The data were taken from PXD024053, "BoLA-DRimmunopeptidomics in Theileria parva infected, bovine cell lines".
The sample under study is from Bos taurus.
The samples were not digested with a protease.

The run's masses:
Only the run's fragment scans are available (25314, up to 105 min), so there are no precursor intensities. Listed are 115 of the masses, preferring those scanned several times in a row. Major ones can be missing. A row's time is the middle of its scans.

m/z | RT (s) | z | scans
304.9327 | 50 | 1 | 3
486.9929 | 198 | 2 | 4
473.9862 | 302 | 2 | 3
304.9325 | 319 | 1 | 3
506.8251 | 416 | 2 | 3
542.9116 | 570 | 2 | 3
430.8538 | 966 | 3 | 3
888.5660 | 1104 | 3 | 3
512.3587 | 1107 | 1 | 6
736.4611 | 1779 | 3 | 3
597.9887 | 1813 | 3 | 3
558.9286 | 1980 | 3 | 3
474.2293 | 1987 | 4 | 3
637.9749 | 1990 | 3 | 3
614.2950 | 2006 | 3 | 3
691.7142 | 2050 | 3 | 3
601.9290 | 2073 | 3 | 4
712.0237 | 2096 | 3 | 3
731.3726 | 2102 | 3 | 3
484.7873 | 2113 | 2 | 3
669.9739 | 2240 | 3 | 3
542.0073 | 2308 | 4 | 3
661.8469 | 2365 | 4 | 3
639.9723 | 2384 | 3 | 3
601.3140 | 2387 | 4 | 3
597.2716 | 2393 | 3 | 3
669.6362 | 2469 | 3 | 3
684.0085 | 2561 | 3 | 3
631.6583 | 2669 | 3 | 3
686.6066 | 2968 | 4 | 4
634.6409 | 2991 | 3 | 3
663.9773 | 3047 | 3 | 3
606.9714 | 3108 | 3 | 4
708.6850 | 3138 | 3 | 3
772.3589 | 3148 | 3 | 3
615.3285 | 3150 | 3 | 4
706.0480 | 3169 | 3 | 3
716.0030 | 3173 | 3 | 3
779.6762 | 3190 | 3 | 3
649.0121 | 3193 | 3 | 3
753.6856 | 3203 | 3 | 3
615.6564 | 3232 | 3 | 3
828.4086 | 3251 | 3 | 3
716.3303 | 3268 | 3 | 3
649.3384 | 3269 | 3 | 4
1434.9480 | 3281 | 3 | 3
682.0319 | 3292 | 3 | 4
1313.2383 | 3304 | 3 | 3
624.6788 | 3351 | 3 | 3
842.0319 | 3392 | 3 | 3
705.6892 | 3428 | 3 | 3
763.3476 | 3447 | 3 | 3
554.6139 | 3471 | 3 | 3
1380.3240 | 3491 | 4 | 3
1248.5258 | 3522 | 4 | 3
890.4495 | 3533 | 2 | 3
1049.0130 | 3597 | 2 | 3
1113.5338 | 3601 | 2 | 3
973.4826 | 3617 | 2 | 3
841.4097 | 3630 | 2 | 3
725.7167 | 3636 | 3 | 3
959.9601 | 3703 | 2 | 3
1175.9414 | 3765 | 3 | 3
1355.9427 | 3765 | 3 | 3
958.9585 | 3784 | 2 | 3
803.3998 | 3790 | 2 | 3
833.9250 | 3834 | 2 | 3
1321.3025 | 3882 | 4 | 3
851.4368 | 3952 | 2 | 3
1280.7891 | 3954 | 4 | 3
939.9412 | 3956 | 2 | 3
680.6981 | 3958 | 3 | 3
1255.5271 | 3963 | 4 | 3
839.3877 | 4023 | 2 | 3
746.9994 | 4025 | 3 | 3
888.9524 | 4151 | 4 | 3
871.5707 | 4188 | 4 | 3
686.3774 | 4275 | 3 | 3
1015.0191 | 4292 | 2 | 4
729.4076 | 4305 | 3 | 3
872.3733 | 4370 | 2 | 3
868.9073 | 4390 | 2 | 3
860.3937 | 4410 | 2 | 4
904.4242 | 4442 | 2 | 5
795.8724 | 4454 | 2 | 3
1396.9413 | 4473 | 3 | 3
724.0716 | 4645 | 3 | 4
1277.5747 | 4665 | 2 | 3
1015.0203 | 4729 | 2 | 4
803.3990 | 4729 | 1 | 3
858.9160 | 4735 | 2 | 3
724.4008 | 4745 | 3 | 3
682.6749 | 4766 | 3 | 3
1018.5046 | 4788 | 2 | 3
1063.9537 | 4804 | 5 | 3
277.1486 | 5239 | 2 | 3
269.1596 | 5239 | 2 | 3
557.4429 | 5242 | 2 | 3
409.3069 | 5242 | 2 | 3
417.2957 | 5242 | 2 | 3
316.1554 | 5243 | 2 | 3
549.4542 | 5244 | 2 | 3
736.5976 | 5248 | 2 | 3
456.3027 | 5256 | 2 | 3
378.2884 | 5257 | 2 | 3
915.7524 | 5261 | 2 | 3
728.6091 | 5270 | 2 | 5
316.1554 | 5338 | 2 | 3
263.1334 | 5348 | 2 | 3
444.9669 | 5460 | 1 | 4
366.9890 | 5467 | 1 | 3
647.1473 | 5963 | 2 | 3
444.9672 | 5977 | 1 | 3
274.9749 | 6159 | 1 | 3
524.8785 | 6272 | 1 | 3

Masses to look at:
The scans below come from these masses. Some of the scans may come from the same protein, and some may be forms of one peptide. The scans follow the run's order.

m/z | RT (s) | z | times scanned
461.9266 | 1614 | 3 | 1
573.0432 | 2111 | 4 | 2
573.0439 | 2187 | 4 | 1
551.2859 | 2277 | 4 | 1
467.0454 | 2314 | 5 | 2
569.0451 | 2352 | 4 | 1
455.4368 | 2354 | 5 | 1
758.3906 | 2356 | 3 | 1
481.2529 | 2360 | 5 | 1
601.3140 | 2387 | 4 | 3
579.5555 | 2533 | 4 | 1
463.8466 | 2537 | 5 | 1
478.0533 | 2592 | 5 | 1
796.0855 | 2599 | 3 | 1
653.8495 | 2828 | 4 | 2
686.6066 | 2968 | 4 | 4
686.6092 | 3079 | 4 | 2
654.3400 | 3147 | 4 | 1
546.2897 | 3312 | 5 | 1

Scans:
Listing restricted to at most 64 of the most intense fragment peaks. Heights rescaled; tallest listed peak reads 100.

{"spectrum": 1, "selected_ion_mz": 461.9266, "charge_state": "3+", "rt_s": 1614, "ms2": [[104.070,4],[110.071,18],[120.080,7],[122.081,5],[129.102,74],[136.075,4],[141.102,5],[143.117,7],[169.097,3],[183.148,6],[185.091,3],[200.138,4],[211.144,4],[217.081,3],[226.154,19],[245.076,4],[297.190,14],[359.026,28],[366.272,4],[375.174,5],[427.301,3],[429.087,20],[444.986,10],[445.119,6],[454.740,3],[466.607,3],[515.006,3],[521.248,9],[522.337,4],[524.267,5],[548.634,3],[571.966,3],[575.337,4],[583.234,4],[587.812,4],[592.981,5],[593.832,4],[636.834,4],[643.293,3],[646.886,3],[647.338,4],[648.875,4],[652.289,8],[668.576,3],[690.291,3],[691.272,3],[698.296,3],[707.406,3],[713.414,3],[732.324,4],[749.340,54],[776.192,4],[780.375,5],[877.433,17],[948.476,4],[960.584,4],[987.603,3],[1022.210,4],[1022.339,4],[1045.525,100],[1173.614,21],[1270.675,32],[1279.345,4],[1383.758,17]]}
Best candidate: LPKPAKPMSQMR
Conf.: 99%
Explained peaks:
- y4, 521.248
- y5, 652.289
- y6, 749.340
- y6(2+), 375.174
- y7, 877.433
- y8, 948.476
- y9, 1045.525
- y10, 1173.614
- y11, 1270.675
- b2, 211.144
- a2, 183.148
- parent, 1383.758
- int(PA-28), 141.102
- int(PA), 169.097
- int(AK), 200.138
- int(PK), 226.154
- int(KPA), 297.190
- int(PKPAK), 522.337

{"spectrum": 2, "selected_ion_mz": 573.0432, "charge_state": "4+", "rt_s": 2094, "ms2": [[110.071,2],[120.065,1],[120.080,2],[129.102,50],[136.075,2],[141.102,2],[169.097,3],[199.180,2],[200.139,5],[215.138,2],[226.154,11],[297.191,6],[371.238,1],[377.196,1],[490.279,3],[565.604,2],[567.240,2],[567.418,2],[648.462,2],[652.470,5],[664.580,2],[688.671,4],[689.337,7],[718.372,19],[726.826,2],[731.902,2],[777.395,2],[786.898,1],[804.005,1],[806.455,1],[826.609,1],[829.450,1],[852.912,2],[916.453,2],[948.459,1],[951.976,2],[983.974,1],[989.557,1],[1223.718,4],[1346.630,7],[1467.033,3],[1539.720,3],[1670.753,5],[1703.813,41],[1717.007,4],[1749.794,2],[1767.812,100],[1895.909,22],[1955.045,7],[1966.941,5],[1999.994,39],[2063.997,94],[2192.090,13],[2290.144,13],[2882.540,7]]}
Best candidate: PKPAKPMSQMRM[Oxidation]ATPMLMRA
Conf.: 50%
Other contenders: PKPAKPMSQM[Oxidation]RMATPMLMRA (40%)
Explained peaks (first sequence):
- y3, 377.196
- y4, 490.279
- y6, 718.372
- y13, 1539.720
- y14, 1670.753
- y15, 1767.812
- y16, 1895.909
- y16(2+), 948.459
- y17, 1966.941
- y17(2+), 983.974
- y18, 2063.997
- y18(3+), 688.671
- y19, 2192.090
- b2, 226.154
- y15-64, 1703.813
- y15-18, 1749.794
- y16-64(2+), 916.453
- y17-64(2+), 951.976
- y18-64, 1999.994
- b14-18(2+), 777.395
- int(PA-28), 141.102
- int(PA), 169.097
- int(AK), 200.139
- int(KPA), 297.191

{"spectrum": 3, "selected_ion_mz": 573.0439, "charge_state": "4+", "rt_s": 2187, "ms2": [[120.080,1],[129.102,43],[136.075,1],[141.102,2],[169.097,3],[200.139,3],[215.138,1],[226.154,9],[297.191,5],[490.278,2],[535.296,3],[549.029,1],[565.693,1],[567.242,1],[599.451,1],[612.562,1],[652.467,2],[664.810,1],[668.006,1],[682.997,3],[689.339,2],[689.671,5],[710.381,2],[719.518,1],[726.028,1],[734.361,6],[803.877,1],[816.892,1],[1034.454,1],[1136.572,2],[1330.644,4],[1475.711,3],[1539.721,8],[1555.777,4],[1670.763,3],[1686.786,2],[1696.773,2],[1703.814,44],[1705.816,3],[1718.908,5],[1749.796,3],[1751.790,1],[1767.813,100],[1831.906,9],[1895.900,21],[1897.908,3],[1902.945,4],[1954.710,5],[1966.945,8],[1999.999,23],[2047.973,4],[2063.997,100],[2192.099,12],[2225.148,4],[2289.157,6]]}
Best candidate: PKPAKPMSQMRMATPM[Oxidation]LMRA
Conf.: 85%
Explained peaks:
- y4, 490.278
- y6, 734.361
- y13, 1539.721
- y14, 1670.763
- y15, 1767.813
- y16, 1895.900
- y17, 1966.945
- y18, 2063.997
- y19, 2192.099
- b2, 226.154
- b14, 1555.777
- y15-64, 1703.814
- y15-18, 1749.796
- y16-64, 1831.906
- y17-64, 1902.945
- y18-64, 1999.999
- parent, 2289.157
- int(PA-28), 141.102
- int(PA), 169.097
- int(AK), 200.139
- int(KPA), 297.191

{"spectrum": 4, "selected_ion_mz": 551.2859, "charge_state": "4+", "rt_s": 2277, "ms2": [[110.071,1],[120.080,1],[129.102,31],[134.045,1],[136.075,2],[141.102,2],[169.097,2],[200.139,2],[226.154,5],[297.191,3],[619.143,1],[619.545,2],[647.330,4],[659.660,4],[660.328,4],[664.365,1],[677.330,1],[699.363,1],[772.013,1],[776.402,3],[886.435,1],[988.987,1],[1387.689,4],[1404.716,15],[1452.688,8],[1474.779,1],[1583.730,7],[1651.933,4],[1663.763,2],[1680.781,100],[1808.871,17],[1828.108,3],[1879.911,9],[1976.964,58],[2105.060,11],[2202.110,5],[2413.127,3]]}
Against scan 3, the neutral mass is about 87.03 Da lighter. The peaks in common include that scan's b2. Moved by the same mass: that scan's y6 to 647.330 (y5 here), y13 to 1452.688 (y12 here), y14 to 1583.730 (y13 here), y15 to 1680.781 (y14 here), y16 to 1808.871 (y15 here).
Best candidate: PKPAKPMSQMRMATPMLMR
Conf.: 90%
Explained peaks:
- y5, 647.330
- y12, 1452.688
- y13, 1583.730
- y14, 1680.781
- y15, 1808.871
- y16, 1879.911
- y17, 1976.964
- y17(2+), 988.987
- y17(3+), 659.660
- y18, 2105.060
- b2, 226.154
- y14-17, 1663.763
- parent, 2202.110
- int(PA-28), 141.102
- int(PA), 169.097
- int(AK), 200.139
- int(KPA), 297.191

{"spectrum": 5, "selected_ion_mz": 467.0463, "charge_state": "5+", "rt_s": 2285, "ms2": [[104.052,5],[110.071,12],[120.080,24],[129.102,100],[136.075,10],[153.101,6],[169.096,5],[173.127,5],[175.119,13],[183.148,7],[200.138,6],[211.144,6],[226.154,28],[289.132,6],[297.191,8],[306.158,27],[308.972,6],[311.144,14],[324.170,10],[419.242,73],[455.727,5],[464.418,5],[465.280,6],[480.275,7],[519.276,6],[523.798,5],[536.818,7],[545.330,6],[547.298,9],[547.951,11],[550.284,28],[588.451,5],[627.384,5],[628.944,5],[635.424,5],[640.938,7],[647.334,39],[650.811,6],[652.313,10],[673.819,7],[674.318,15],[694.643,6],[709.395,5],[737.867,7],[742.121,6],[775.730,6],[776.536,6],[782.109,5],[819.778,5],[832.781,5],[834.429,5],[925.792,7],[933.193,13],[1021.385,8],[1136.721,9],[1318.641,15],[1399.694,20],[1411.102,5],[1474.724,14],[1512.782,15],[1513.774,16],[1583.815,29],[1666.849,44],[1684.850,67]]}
Best candidate: LPKPAKPM[Oxidation]SQMRMATPMLMR
Conf.: 35%
Other contenders: LPKPAKPMSQM[Oxidation]RMATPMLMR (30%); LPKPAKPMSQMRM[Oxidation]ATPMLMR (20%)
Explained peaks (first sequence):
- y1, 175.119
- y2, 306.158
- y3, 419.242
- y4, 550.284
- y5, 647.334
- y5(2+), 324.170
- b2, 211.144
- b6, 635.424
- b13, 1512.782
- b14, 1583.815
- b15, 1684.850
- y2-17, 289.132
- y11-18(2+), 674.318
- b15-18, 1666.849
- b15-17(2+), 834.429
- a2, 183.148
- int(PA), 169.096
- int(AK), 200.138
- int(PK), 226.154
- int(KPA), 297.191
- imm(M), 104.052
- b13 M+1, 1513.774

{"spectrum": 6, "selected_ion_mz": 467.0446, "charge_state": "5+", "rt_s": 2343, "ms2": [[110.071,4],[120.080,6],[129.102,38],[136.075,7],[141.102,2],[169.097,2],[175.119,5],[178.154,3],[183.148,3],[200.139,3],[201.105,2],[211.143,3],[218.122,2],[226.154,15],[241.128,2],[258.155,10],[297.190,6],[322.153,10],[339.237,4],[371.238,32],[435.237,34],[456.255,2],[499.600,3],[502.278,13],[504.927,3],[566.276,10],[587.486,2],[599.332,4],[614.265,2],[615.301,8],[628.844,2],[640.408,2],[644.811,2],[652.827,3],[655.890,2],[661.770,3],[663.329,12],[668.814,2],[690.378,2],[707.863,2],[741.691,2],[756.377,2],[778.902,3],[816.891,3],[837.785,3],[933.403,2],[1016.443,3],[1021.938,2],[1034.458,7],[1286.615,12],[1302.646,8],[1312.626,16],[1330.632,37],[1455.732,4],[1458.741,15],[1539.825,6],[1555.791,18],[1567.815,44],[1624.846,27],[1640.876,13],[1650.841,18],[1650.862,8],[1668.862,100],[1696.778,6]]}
Best candidate: LPKPAKPMSQMRMATPMLM[Oxidation]R
Conf.: 99%
Explained peaks:
- y1, 175.119
- y2, 322.153
- y3, 435.237
- y3(2+), 218.122
- y4, 566.276
- y5, 663.329
- y14, 1696.778
- b2, 211.143
- b3, 339.237
- b13(3+), 499.600
- b14, 1567.815
- b15, 1668.862
- y2-64, 258.155
- y3-64, 371.238
- y4-64, 502.278
- y5-64, 599.332
- b15-18, 1650.862
- a2, 183.148
- a14, 1539.825
- a15, 1640.876
- int(KPA), 297.190

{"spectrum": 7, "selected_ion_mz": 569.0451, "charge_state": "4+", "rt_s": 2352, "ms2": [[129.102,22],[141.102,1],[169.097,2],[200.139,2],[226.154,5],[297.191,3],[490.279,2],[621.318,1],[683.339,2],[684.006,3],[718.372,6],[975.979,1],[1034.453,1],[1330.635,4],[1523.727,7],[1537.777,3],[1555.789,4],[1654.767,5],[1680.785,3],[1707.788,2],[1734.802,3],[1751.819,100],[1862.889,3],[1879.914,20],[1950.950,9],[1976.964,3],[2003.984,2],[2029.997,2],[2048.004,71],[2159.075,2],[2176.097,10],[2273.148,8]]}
Against scan 3, the neutral mass is about 16.00 Da lighter. Shared peaks include scan 3's b2, b14 and y4. Shifted by that mass: scan 3's y6 to 718.372, y13 to 1523.727, y14 to 1654.767, y15 to 1751.819, y16 to 1879.914.
Best candidate: PKPAKPMSQMRMATPMLMRA
Conf.: 99%
Explained peaks:
- y4, 490.279
- y5, 621.318
- y6, 718.372
- y13, 1523.727
- y14, 1654.767
- y15, 1751.819
- y16, 1879.914
- y17, 1950.950
- y17(2+), 975.979
- y18, 2048.004
- y18(3+), 683.339
- y19, 2176.097
- b2, 226.154
- b14, 1555.789
- y15-17, 1734.802
- y16-17, 1862.889
- y18-18, 2029.997
- y19-17, 2159.075
- b14-18, 1537.777
- parent, 2273.148
- int(PA-28), 141.102
- int(PA), 169.097
- int(AK), 200.139
- int(KPA), 297.191

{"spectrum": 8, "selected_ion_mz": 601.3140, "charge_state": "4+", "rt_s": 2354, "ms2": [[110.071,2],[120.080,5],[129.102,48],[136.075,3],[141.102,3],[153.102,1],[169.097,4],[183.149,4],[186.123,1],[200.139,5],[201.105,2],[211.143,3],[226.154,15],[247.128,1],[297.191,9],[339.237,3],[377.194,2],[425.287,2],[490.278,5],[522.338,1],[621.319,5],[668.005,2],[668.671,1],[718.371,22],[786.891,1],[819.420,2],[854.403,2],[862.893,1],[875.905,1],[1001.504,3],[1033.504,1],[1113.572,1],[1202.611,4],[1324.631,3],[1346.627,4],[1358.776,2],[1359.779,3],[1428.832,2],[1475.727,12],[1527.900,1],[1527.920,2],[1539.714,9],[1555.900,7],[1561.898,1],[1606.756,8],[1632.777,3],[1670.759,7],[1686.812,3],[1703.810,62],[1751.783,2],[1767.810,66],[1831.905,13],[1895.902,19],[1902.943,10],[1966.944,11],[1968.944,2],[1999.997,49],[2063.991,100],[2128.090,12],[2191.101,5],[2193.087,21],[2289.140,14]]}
Compared with scan 6, the neutral mass is about 71.04 Da heavier. Recurring here: that scan's b2 and b3. Moved by the same mass: that scan's y14 to 1767.810 (y15 here).
Best candidate: LPKPAKPMSQMRM[Oxidation]ATPMLMRA
Conf.: 60%
Other contenders: LPKPAKPMSQM[Oxidation]RMATPMLMRA (35%)
Explained peaks (first sequence):
- y3, 377.194
- y4, 490.278
- y5, 621.319
- y6, 718.371
- y7, 819.420
- y11, 1324.631
- y13, 1539.714
- y14, 1670.759
- y15, 1767.810
- y16, 1895.902
- y17, 1966.944
- y18, 2063.991
- y20, 2289.140
- b2, 211.143
- b3, 339.237
- y13-64, 1475.727
- y14-64, 1606.756
- y15-64, 1703.810
- y16-64, 1831.905
- y17-64, 1902.943
- y18-64, 1999.997
- y19-64, 2128.090
- a2, 183.149
- int(PA-28), 141.102
- int(PA), 169.097
- int(AK), 200.139
- int(PK), 226.154
- int(KPA), 297.191
- int(KPAK), 425.287
- int(PKPAK), 522.338

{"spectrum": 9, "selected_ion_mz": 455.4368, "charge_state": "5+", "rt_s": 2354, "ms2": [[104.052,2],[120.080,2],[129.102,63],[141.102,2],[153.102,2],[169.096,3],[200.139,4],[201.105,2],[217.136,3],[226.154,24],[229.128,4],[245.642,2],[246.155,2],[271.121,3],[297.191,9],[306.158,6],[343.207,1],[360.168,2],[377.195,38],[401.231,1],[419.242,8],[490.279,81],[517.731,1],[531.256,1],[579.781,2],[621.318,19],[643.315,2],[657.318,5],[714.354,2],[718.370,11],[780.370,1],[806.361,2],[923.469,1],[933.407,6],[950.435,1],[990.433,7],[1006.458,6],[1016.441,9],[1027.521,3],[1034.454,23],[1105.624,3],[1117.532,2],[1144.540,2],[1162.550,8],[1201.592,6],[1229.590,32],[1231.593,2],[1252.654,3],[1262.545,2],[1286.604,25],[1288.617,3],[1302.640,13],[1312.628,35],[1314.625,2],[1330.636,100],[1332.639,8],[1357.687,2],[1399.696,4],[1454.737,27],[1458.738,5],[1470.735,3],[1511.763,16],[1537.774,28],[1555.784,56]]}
Same neutral mass as scan 7, in a different charge state and at about the same time. The peaks in common include that scan's b2, b14, y4, y5 and y6.
Best candidate: PKPAKPMSQMRMATPMLMRA
Conf.: 85%
Explained peaks:
- y2, 246.155
- y3, 377.195
- y4, 490.279
- y4(2+), 245.642
- y5, 621.318
- y6, 718.370
- b2, 226.154
- b11, 1252.654
- b13, 1454.737
- b14, 1555.784
- y2-17, 229.128
- y3-17, 360.168
- b3-18(2+), 153.102
- b14-18, 1537.774
- int(PA-28), 141.102
- int(PA), 169.096
- int(AK), 200.139
- int(KPA), 297.191
- int(LMR), 401.231
- imm(M), 104.052

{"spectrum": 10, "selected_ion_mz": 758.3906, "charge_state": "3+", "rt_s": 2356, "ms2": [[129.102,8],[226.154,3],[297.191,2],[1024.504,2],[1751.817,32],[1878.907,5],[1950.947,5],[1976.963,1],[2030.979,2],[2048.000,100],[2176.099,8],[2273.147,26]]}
Same neutral mass as scan 7, at another charge and at about the same time. Shared peaks include that scan's b2, y15, y17, y18 and y19.
Best candidate: PKPAKPMSQMRMATPMLMRA
Conf.: 60%
Explained peaks:
- y15, 1751.817
- y17, 1950.947
- y18, 2048.000
- y18(2+), 1024.504
- y19, 2176.099
- b2, 226.154
- y18-17, 2030.979
- parent, 2273.147
- int(KPA), 297.191

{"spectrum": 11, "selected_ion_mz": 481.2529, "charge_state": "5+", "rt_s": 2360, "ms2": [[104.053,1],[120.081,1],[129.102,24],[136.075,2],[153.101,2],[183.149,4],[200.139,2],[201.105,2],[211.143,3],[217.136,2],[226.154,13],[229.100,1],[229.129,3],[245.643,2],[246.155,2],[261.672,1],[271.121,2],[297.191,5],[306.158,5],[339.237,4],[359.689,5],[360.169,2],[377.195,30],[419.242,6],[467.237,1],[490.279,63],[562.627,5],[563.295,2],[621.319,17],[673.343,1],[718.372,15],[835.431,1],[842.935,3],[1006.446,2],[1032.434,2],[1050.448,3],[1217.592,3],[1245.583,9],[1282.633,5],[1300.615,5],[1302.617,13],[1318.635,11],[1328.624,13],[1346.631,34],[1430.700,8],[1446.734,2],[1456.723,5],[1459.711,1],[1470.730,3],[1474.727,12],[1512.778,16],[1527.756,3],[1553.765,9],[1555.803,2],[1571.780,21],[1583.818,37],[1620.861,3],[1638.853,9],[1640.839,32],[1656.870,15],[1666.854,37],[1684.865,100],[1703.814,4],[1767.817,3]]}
Best candidate: LPKPAKPM[Oxidation]SQMRMATPMLMRA
Conf.: 35%
Other contenders: LPKPAKPMSQM[Oxidation]RMATPMLMRA (35%); LPKPAKPMSQMRM[Oxidation]ATPMLMRA (25%)
Explained peaks (first sequence):
- y2, 246.155
- y3, 377.195
- y4, 490.279
- y4(2+), 245.643
- y5, 621.319
- y6, 718.372
- y6(2+), 359.689
- y15, 1767.817
- b2, 211.143
- b3, 339.237
- b13, 1512.778
- b14, 1583.818
- b15, 1684.865
- b15(2+), 842.935
- y2-17, 229.129
- y3-17, 360.169
- y15-64, 1703.814
- b15-64, 1620.861
- b15-18, 1666.854
- a2, 183.149
- a15, 1656.870
- int(AK), 200.139
- int(PM-28), 201.105
- int(PK), 226.154
- int(PM), 229.100
- int(KPA), 297.191
- imm(M), 104.053

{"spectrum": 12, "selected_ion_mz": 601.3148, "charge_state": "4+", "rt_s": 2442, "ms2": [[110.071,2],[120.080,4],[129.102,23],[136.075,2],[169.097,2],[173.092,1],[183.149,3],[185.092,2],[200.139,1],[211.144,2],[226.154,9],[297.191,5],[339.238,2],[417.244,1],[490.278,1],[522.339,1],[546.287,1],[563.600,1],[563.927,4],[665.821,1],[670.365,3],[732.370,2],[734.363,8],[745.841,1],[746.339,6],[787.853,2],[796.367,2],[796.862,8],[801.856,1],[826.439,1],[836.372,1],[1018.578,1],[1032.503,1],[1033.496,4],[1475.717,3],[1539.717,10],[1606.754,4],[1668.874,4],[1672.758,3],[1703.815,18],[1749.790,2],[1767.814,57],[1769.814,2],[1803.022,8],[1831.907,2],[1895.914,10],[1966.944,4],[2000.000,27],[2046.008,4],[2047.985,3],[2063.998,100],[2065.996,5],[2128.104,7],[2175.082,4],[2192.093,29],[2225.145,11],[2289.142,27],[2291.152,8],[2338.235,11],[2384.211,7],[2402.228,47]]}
Compared with scan 6, this peptide measures about 71.04 Da heavier. Recurring here: that scan's b2, b3 and b15. Shifted by that mass: that scan's y5 to 734.363 (y6 here), y14 to 1767.814 (y15 here).
Best candidate: LPKPAKPMSQMRMATPM[Oxidation]LMRA
Conf.: 85%
Explained peaks:
- y4, 490.278
- y6, 734.363
- y13, 1539.717
- y15, 1767.814
- y16, 1895.914
- y17, 1966.944
- y18, 2063.998
- y18(2+), 1032.503
- y19, 2192.093
- y20, 2289.142
- b2, 211.144
- b3, 339.238
- b15, 1668.874
- y6-64, 670.365
- y13-64, 1475.717
- y14-64, 1606.754
- y15-64, 1703.815
- y15-18, 1749.790
- y16-64, 1831.907
- y18-64, 2000.000
- y19-64, 2128.104
- y19-17, 2175.082
- y20-64, 2225.145
- a2, 183.149
- parent, 2402.228
- int(PA), 169.097
- int(AT), 173.092
- int(AK), 200.139
- int(PK), 226.154
- int(KPA), 297.191
- int(PKPAK), 522.339

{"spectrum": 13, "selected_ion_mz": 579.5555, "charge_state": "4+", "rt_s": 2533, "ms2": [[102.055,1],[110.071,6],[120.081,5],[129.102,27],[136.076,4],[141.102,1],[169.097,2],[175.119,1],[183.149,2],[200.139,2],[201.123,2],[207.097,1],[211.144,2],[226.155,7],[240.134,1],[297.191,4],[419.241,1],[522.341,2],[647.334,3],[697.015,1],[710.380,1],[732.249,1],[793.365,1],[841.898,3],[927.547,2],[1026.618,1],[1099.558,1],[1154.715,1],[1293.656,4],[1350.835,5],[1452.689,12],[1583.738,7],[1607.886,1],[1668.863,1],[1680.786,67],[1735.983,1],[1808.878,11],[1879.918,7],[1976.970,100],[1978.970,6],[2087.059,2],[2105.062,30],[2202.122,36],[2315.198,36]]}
Against scan 6, this peptide measures about 15.99 Da lighter. Shared peaks include that scan's b2, b15 and y1. Moved by the same mass: scan 6's y3 to 419.241, y5 to 647.334, y14 to 1680.786.
Best candidate: LPKPAKPMSQMRMATPMLMR
Conf.: 99%
Explained peaks:
- y1, 175.119
- y3, 419.241
- y5, 647.334
- y12, 1452.689
- y13, 1583.738
- y14, 1680.786
- y15, 1808.878
- y16, 1879.918
- y17, 1976.970
- y18, 2105.062
- y19, 2202.122
- b2, 211.144
- b15, 1668.863
- y18-18, 2087.059
- a2, 183.149
- parent, 2315.198
- int(PA-28), 141.102
- int(PA), 169.097
- int(AK), 200.139
- int(PK), 226.155
- int(KPA), 297.191
- int(PKPAK), 522.341

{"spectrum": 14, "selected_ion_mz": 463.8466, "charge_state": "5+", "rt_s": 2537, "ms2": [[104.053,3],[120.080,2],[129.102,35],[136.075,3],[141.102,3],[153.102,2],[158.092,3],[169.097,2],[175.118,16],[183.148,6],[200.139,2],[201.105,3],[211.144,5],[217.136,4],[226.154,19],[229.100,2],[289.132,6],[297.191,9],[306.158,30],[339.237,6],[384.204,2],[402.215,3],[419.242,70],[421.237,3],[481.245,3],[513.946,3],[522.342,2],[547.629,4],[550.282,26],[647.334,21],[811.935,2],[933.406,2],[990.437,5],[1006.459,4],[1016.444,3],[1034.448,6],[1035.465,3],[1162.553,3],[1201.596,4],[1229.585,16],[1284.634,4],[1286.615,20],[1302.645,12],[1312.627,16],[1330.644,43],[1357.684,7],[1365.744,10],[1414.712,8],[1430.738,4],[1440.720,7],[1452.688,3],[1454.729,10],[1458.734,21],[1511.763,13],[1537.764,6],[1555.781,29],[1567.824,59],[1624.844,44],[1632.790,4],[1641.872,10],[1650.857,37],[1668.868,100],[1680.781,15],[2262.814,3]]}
Same neutral mass as scan 13, at another charge and at about the same time. Shared peaks include that scan's b2, b15, y1, y3, y5, y12 and y14.
Best candidate: LPKPAKPMSQMRMATPMLMR
Conf.: 99%
Explained peaks:
- y1, 175.118
- y2, 306.158
- y3, 419.242
- y4, 550.282
- y5, 647.334
- y12, 1452.688
- y14, 1680.781
- b2, 211.144
- b3, 339.237
- b12, 1365.744
- b14, 1567.824
- b15, 1668.868
- y1-17, 158.092
- y2-17, 289.132
- y3-17, 402.215
- b15-18, 1650.857
- a2, 183.148
- int(PA-28), 141.102
- int(PA), 169.097
- int(AK), 200.139
- int(PM-28), 201.105
- int(PK), 226.154
- int(PM), 229.100
- int(KPA), 297.191
- imm(M), 104.053

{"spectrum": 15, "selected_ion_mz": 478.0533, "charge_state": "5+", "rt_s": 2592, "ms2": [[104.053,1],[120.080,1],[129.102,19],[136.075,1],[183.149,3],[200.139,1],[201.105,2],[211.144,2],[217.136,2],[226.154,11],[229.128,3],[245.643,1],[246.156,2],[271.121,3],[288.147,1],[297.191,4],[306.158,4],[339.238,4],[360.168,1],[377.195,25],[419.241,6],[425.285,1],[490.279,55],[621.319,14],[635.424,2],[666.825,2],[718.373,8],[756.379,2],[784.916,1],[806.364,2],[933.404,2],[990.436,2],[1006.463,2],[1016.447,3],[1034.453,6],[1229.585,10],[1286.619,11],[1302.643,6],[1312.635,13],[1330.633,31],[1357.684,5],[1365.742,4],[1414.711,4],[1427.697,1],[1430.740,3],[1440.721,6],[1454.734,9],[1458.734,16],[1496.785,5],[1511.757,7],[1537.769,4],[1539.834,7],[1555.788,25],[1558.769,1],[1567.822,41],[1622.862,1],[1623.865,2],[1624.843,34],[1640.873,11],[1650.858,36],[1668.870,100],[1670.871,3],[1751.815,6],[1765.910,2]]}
Against scan 12, this peptide measures about 16.00 Da lighter. Shared peaks include that scan's b2, b3, b15 and y4. Moved by the same mass: that scan's y6 to 718.373, y15 to 1751.815.
Best candidate: LPKPAKPMSQMRMATPMLMRA
Conf.: 99%
Explained peaks:
- y2, 246.156
- y3, 377.195
- y4, 490.279
- y4(2+), 245.643
- y5, 621.319
- y6, 718.373
- y15, 1751.815
- b2, 211.144
- b3, 339.238
- b6, 635.424
- b12, 1365.742
- b13, 1496.785
- b14, 1567.822
- b15, 1668.870
- b16, 1765.910
- y2-17, 229.128
- y3-17, 360.168
- b15-18, 1650.858
- a2, 183.149
- a14, 1539.834
- a15, 1640.873
- int(AK), 200.139
- int(PK), 226.154
- int(MR), 288.147
- int(KPA), 297.191
- int(KPAK), 425.285
- imm(M), 104.053

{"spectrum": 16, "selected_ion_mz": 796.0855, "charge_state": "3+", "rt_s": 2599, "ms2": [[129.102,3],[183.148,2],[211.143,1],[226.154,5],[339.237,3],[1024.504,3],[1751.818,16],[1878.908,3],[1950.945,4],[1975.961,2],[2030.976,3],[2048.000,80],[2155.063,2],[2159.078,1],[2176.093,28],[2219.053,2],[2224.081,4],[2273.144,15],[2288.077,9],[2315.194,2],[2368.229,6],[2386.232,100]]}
Same neutral mass as scan 15, in a different charge state and at about the same time. Recurring here: scan 15's b2, b3 and y15.
Best candidate: LPKPAKPMSQMRMATPMLMRA
Conf.: 90%
Explained peaks:
- y15, 1751.818
- y17, 1950.945
- y18, 2048.000
- y18(2+), 1024.504
- y19, 2176.093
- y20, 2273.144
- b2, 211.143
- b3, 339.237
- y18-17, 2030.976
- y19-17, 2159.078
- a2, 183.148
- parent, 2386.232
- int(PK), 226.154

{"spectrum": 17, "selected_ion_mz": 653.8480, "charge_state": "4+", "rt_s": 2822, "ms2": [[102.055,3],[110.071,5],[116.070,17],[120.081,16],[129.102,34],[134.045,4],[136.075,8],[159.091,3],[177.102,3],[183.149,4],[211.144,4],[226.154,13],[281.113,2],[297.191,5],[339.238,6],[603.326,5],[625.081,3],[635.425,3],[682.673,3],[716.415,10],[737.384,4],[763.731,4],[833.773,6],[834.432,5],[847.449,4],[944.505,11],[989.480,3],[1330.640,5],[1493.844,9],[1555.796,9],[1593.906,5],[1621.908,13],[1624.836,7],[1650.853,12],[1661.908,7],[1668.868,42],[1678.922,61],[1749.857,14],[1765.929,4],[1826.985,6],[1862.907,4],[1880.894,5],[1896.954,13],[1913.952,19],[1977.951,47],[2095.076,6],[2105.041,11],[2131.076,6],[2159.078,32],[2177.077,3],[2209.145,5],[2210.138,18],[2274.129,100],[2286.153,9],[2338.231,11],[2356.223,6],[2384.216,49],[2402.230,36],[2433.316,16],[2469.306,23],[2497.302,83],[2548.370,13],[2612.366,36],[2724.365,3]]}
Against scan 12, the neutral mass is about 210.13 Da heavier. The peaks in common include scan 12's b2, b3 and b15. Moved by the same mass: that scan's y6 to 944.505 (y8 here), y13 to 1749.857 (y15 here), y15 to 1977.951 (y17 here), y17 to 2177.077 (y19 here), y18 to 2274.129 (y20 here).
Best candidate: LPKPAKPMSQMRMATPMLM[Oxidation]RALP
Conf.: 98%
Explained peaks:
- y1, 116.070
- y5, 603.326
- y6, 716.415
- y7, 847.449
- y8, 944.505
- y15, 1749.857
- y16, 1880.894
- y17, 1977.951
- y17(2+), 989.480
- y19, 2177.077
- y20, 2274.129
- y21, 2402.230
- y22(3+), 833.773
- b2, 211.144
- b3, 339.238
- b6, 635.425
- b15, 1668.868
- b16, 1765.929
- b17, 1896.954
- b21, 2384.216
- b22, 2497.302
- y17-64, 1913.952
- y19-18, 2159.078
- y20-64, 2210.138
- y21-64, 2338.231
- b15-18, 1650.853
- b22-64, 2433.316
- a2, 183.149
- a21, 2356.223
- a22, 2469.306
- parent, 2612.366
- int(PK), 226.154
- int(KPA), 297.191

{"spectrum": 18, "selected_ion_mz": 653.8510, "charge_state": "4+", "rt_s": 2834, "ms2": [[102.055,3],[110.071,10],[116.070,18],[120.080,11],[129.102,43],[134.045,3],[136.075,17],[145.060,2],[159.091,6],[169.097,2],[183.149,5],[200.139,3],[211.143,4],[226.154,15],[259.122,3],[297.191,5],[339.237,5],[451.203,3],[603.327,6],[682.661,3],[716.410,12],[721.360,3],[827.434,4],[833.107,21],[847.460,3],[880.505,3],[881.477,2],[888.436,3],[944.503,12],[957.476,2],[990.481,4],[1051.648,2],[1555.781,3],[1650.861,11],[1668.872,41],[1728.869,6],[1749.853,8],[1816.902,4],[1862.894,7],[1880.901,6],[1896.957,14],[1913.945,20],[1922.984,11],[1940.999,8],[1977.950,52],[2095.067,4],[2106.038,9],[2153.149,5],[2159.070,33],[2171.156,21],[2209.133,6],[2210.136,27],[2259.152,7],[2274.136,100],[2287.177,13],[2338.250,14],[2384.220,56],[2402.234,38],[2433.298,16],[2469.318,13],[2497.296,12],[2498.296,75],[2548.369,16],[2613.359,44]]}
Same precursor as scan 17 and at about the same time. Recurring here: that scan's y5, y6, y8, y15, y16, y17, y20 and y21.
Best candidate: LPKPAKPMSQMRMATPMLM[Oxidation]RALP
Conf.: 99%
Explained peaks:
- y1, 116.070
- y5, 603.327
- y6, 716.410
- y8, 944.503
- y15, 1749.853
- y16, 1880.901
- y17, 1977.950
- y18, 2106.038
- y20, 2274.136
- y21, 2402.234
- b2, 211.143
- b3, 339.237
- b15, 1668.872
- b17, 1896.957
- b21, 2384.220
- b22, 2497.296
- b22(3+), 833.107
- y8-64, 880.505
- y16-64, 1816.902
- y16-18, 1862.894
- y17-64, 1913.945
- y19-18, 2159.070
- y20-64, 2210.136
- b15-18, 1650.861
- b22-64, 2433.298
- a2, 183.149
- a22, 2469.318
- int(PA), 169.097
- int(AK), 200.139
- int(PK), 226.154
- int(KPA), 297.191

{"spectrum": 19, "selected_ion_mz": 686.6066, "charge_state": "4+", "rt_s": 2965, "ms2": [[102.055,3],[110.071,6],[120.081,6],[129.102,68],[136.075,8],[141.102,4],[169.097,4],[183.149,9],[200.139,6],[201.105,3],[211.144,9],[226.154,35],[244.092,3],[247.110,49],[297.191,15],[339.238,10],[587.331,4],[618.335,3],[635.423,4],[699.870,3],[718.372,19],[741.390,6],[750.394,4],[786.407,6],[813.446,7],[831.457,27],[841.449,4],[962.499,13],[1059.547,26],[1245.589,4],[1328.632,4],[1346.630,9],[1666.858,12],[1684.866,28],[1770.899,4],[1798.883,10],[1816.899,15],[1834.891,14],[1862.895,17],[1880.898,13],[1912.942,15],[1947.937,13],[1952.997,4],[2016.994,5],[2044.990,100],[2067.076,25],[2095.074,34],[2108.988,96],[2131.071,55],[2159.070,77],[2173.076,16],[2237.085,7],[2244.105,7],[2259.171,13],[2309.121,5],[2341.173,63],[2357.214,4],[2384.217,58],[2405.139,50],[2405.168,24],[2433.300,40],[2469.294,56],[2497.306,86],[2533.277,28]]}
Best candidate: LPKPAKPMSQMRM[Oxidation]ATPMLMRALPM
Conf.: 45%
Other contenders: LPKPAKPMSQM[Oxidation]RMATPMLMRALPM (40%); LPKPAKPM[Oxidation]SQMRMATPMLMRALPM (10%)
Explained peaks (first sequence):
- y2, 247.110
- y5, 587.331
- y6, 718.372
- y7, 831.457
- y8, 962.499
- y9, 1059.547
- y16, 1880.898
- y18, 2108.988
- y19, 2237.085
- y21, 2405.168
- y22, 2533.277
- b2, 211.144
- b3, 339.238
- b6, 635.423
- b15, 1684.866
- b17, 1912.942
- b21, 2384.217
- b22, 2497.306
- y16-64, 1816.899
- y16-18, 1862.895
- y17-64, 1947.937
- y18-64, 2044.990
- y19-64, 2173.076
- y21-64, 2341.173
- b15-18, 1666.858
- b22-64, 2433.300
- a2, 183.149
- a22, 2469.294
- int(PA-28), 141.102
- int(PA), 169.097
- int(AK), 200.139
- int(PK), 226.154
- int(KPA), 297.191

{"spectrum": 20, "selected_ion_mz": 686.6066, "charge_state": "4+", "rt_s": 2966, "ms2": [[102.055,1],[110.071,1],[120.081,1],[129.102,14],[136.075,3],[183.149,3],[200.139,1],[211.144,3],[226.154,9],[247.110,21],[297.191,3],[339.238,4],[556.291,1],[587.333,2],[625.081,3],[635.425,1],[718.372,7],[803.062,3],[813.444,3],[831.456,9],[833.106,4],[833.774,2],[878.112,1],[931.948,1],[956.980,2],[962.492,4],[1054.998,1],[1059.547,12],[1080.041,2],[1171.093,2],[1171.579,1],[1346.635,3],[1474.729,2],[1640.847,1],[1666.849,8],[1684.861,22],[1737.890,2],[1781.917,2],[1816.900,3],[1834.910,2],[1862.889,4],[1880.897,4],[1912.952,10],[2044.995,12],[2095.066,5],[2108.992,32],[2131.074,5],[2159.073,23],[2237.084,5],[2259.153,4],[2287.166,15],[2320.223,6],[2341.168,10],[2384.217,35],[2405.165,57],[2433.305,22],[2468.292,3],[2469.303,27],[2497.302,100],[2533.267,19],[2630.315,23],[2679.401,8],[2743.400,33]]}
Against scan 18, this peptide measures about 131.02 Da heavier. The peaks in common include that scan's b2, b3, b21, b22 and b22(3+). Shifted by that mass: that scan's y15 to 1880.897 (y16 here), y17 to 2108.992 (y18 here), y18 to 2237.084 (y19 here), y20 to 2405.165 (y21 here), y21 to 2533.267 (y22 here).
Best candidate: LPKPAKPMSQMRM[Oxidation]ATPMLMRALPM
Conf.: 50%
Other contenders: LPKPAKPMSQM[Oxidation]RMATPMLMRALPM (40%); LPKPAKPM[Oxidation]SQMRMATPMLMRALPM (5%)
Explained peaks (first sequence):
- y2, 247.110
- y5, 587.333
- y6, 718.372
- y7, 831.456
- y8, 962.492
- y9, 1059.547
- y16, 1880.897
- y18, 2108.992
- y18(2+), 1054.998
- y19, 2237.084
- y21, 2405.165
- y22, 2533.267
- y23, 2630.315
- b2, 211.144
- b3, 339.238
- b6, 635.425
- b15, 1684.861
- b16, 1781.917
- b17, 1912.952
- b17(2+), 956.980
- b21, 2384.217
- b22, 2497.302
- b22(3+), 833.106
- y16-64, 1816.900
- y16-18, 1862.889
- y16-18(2+), 931.948
- y18-64, 2044.995
- y21-64, 2341.168
- b15-18, 1666.849
- b21-64, 2320.223
- b22-64, 2433.305
- a2, 183.149
- a22, 2469.303
- parent, 2743.400
- int(AK), 200.139
- int(PK), 226.154
- int(KPA), 297.191

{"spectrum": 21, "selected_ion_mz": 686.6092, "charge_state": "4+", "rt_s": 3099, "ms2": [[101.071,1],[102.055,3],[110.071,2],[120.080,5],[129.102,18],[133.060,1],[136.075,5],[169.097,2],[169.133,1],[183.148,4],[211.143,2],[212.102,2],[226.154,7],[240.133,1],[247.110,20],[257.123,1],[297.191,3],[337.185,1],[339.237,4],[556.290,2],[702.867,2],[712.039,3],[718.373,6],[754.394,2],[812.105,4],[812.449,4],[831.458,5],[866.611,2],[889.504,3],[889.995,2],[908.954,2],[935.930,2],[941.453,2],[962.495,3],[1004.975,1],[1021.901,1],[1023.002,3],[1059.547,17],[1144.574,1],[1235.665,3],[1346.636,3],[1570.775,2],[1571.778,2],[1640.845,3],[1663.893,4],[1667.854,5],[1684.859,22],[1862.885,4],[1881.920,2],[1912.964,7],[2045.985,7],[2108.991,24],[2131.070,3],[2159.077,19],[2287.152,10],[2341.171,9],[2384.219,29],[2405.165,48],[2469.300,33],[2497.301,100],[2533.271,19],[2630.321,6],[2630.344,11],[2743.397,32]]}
Best candidate: LPKPAKPMSQMRM[Oxidation]ATPMLMRALPM
Conf.: 40%
Other contenders: LPKPAKPMSQM[Oxidation]RMATPMLMRALPM (35%); LPKPAKPM[Oxidation]SQMRMATPMLMRALPM (15%)
Explained peaks (first sequence):
- y2, 247.110
- y6, 718.373
- y7, 831.458
- y8, 962.495
- y9, 1059.547
- y18, 2108.991
- y21, 2405.165
- y22, 2533.271
- y23, 2630.321
- b2, 211.143
- b3, 339.237
- b15, 1684.859
- b17, 1912.964
- b21, 2384.219
- b22, 2497.301
- y16-18, 1862.885
- y21-64, 2341.171
- a2, 183.148
- a22, 2469.300
- parent, 2743.397
- int(PA), 169.097
- int(PK), 226.154
- int(KPA), 297.191
- imm(Q), 101.071

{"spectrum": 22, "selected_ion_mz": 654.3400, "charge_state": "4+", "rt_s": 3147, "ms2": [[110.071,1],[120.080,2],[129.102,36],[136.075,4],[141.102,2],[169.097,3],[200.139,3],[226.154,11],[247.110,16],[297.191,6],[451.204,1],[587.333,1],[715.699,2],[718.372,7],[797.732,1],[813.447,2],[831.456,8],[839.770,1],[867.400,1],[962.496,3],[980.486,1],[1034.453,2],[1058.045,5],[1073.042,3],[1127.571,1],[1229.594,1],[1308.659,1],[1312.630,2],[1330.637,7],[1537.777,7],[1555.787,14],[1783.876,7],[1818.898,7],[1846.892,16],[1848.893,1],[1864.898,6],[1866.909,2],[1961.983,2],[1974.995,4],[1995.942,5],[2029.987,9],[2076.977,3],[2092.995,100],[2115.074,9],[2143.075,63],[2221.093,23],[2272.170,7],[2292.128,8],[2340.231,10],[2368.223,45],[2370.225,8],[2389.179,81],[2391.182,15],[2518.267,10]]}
Relative to scan 7, this peptide measures about 341.18 Da heavier. The peaks in common include that scan's b2 and b14. Moved by the same mass: that scan's y4 to 831.456 (y7 here), y5 to 962.496 (y8 here), y13 to 1864.898 (y16 here), y14 to 1995.942 (y17 here), y15 to 2092.995 (y18 here).
Best candidate: PKPAKPMSQMRMATPMLMRALPM
Conf.: 99%
Explained peaks:
- y2, 247.110
- y5, 587.333
- y6, 718.372
- y7, 831.456
- y8, 962.496
- y16, 1864.898
- y17, 1995.942
- y18, 2092.995
- y19, 2221.093
- y20, 2292.128
- y21, 2389.179
- y22(3+), 839.770
- b2, 226.154
- b14, 1555.787
- b16, 1783.876
- b21, 2368.223
- y16-18, 1846.892
- b14-18, 1537.777
- a21, 2340.231
- int(PA-28), 141.102
- int(PA), 169.097
- int(AK), 200.139
- int(KPA), 297.191

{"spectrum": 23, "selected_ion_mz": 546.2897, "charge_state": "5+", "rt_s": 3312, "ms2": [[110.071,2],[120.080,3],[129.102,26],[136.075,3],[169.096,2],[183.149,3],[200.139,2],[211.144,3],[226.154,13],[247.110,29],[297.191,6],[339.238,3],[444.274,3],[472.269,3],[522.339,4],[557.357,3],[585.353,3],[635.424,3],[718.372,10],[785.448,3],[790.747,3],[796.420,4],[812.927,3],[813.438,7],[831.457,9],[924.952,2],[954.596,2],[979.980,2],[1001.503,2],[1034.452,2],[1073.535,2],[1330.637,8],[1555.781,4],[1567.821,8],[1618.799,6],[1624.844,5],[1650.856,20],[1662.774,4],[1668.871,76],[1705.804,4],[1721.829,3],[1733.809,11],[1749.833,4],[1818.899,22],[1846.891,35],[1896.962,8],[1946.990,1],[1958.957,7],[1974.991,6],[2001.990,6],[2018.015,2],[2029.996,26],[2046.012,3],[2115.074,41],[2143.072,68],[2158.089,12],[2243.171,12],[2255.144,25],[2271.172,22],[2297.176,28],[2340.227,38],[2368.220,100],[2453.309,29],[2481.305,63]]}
Relative to scan 22, this peptide measures about 113.08 Da heavier. Shared peaks include that scan's y2, y6 and y7. Moved by the same mass: that scan's b2 to 339.238 (b3 here), b14 to 1668.871 (b15 here), b16 to 1896.962 (b17 here), b21 to 2481.305 (b22 here).
Best candidate: LPKPAKPMSQMRMATPMLMRALPM
Conf.: 90%
Explained peaks:
- y2, 247.110
- y6, 718.372
- y7, 831.457
- b2, 211.144
- b3, 339.238
- b6, 635.424
- b14, 1567.821
- b15, 1668.871
- b17, 1896.962
- b20, 2297.176
- b21, 2368.220
- b22, 2481.305
- y16-18, 1846.891
- b15-18, 1650.856
- a2, 183.149
- a21, 2340.227
- a22, 2453.309
- int(PA), 169.096
- int(AK), 200.139
- int(PK), 226.154
- int(KPA), 297.191
- int(LMRA), 472.269
- int(PKPAK), 522.339

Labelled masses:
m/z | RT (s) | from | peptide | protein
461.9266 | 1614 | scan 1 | LPKPAKPMSQMR | CD74
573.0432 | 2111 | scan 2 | PKPAKPMSQMRM[Oxidation]ATPMLMRA (site uncertain) | CD74
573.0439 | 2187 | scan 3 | PKPAKPMSQMRMATPM[Oxidation]LMRA | CD74
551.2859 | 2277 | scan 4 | PKPAKPMSQMRMATPMLMR | CD74
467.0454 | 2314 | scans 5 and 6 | LPKPAKPMSQMRMATPMLM[Oxidation]R | CD74
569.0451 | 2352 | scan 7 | PKPAKPMSQMRMATPMLMRA | CD74
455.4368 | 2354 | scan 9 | PKPAKPMSQMRMATPMLMRA | CD74
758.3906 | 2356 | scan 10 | PKPAKPMSQMRMATPMLMRA (uncertain) | CD74, if the peptide is right
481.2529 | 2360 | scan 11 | LPKPAKPM[Oxidation]SQMRMATPMLMRA (site uncertain) | CD74
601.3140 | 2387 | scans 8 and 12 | LPKPAKPMSQMRMATPM[Oxidation]LMRA | CD74
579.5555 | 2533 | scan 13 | LPKPAKPMSQMRMATPMLMR | CD74
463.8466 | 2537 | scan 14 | LPKPAKPMSQMRMATPMLMR | CD74
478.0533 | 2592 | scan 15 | LPKPAKPMSQMRMATPMLMRA | CD74
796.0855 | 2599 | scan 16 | LPKPAKPMSQMRMATPMLMRA | CD74
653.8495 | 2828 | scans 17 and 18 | LPKPAKPMSQMRMATPMLM[Oxidation]RALP | CD74
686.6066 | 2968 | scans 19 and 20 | LPKPAKPMSQMRM[Oxidation]ATPMLMRALPM (site uncertain) | CD74
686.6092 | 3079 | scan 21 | LPKPAKPMSQMRM[Oxidation]ATPMLMRALPM (site uncertain) | CD74
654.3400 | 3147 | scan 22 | PKPAKPMSQMRMATPMLMRALPM | CD74
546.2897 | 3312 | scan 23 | LPKPAKPMSQMRMATPMLMRALPM | CD74

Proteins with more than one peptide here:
- Scans 1, 2, 3, 4, 5, 6, 7, 8, 9, 11, 12, 13, 14, 15, 16, 17, 18, 19, 20, 21, 22 and 23: 8 peptides of Ia antigen-associated invariant chain (CD74, A0A3Q1MEG8). These scans cover residues 81-104 of its 268 residues. Scan 10 may belong here too.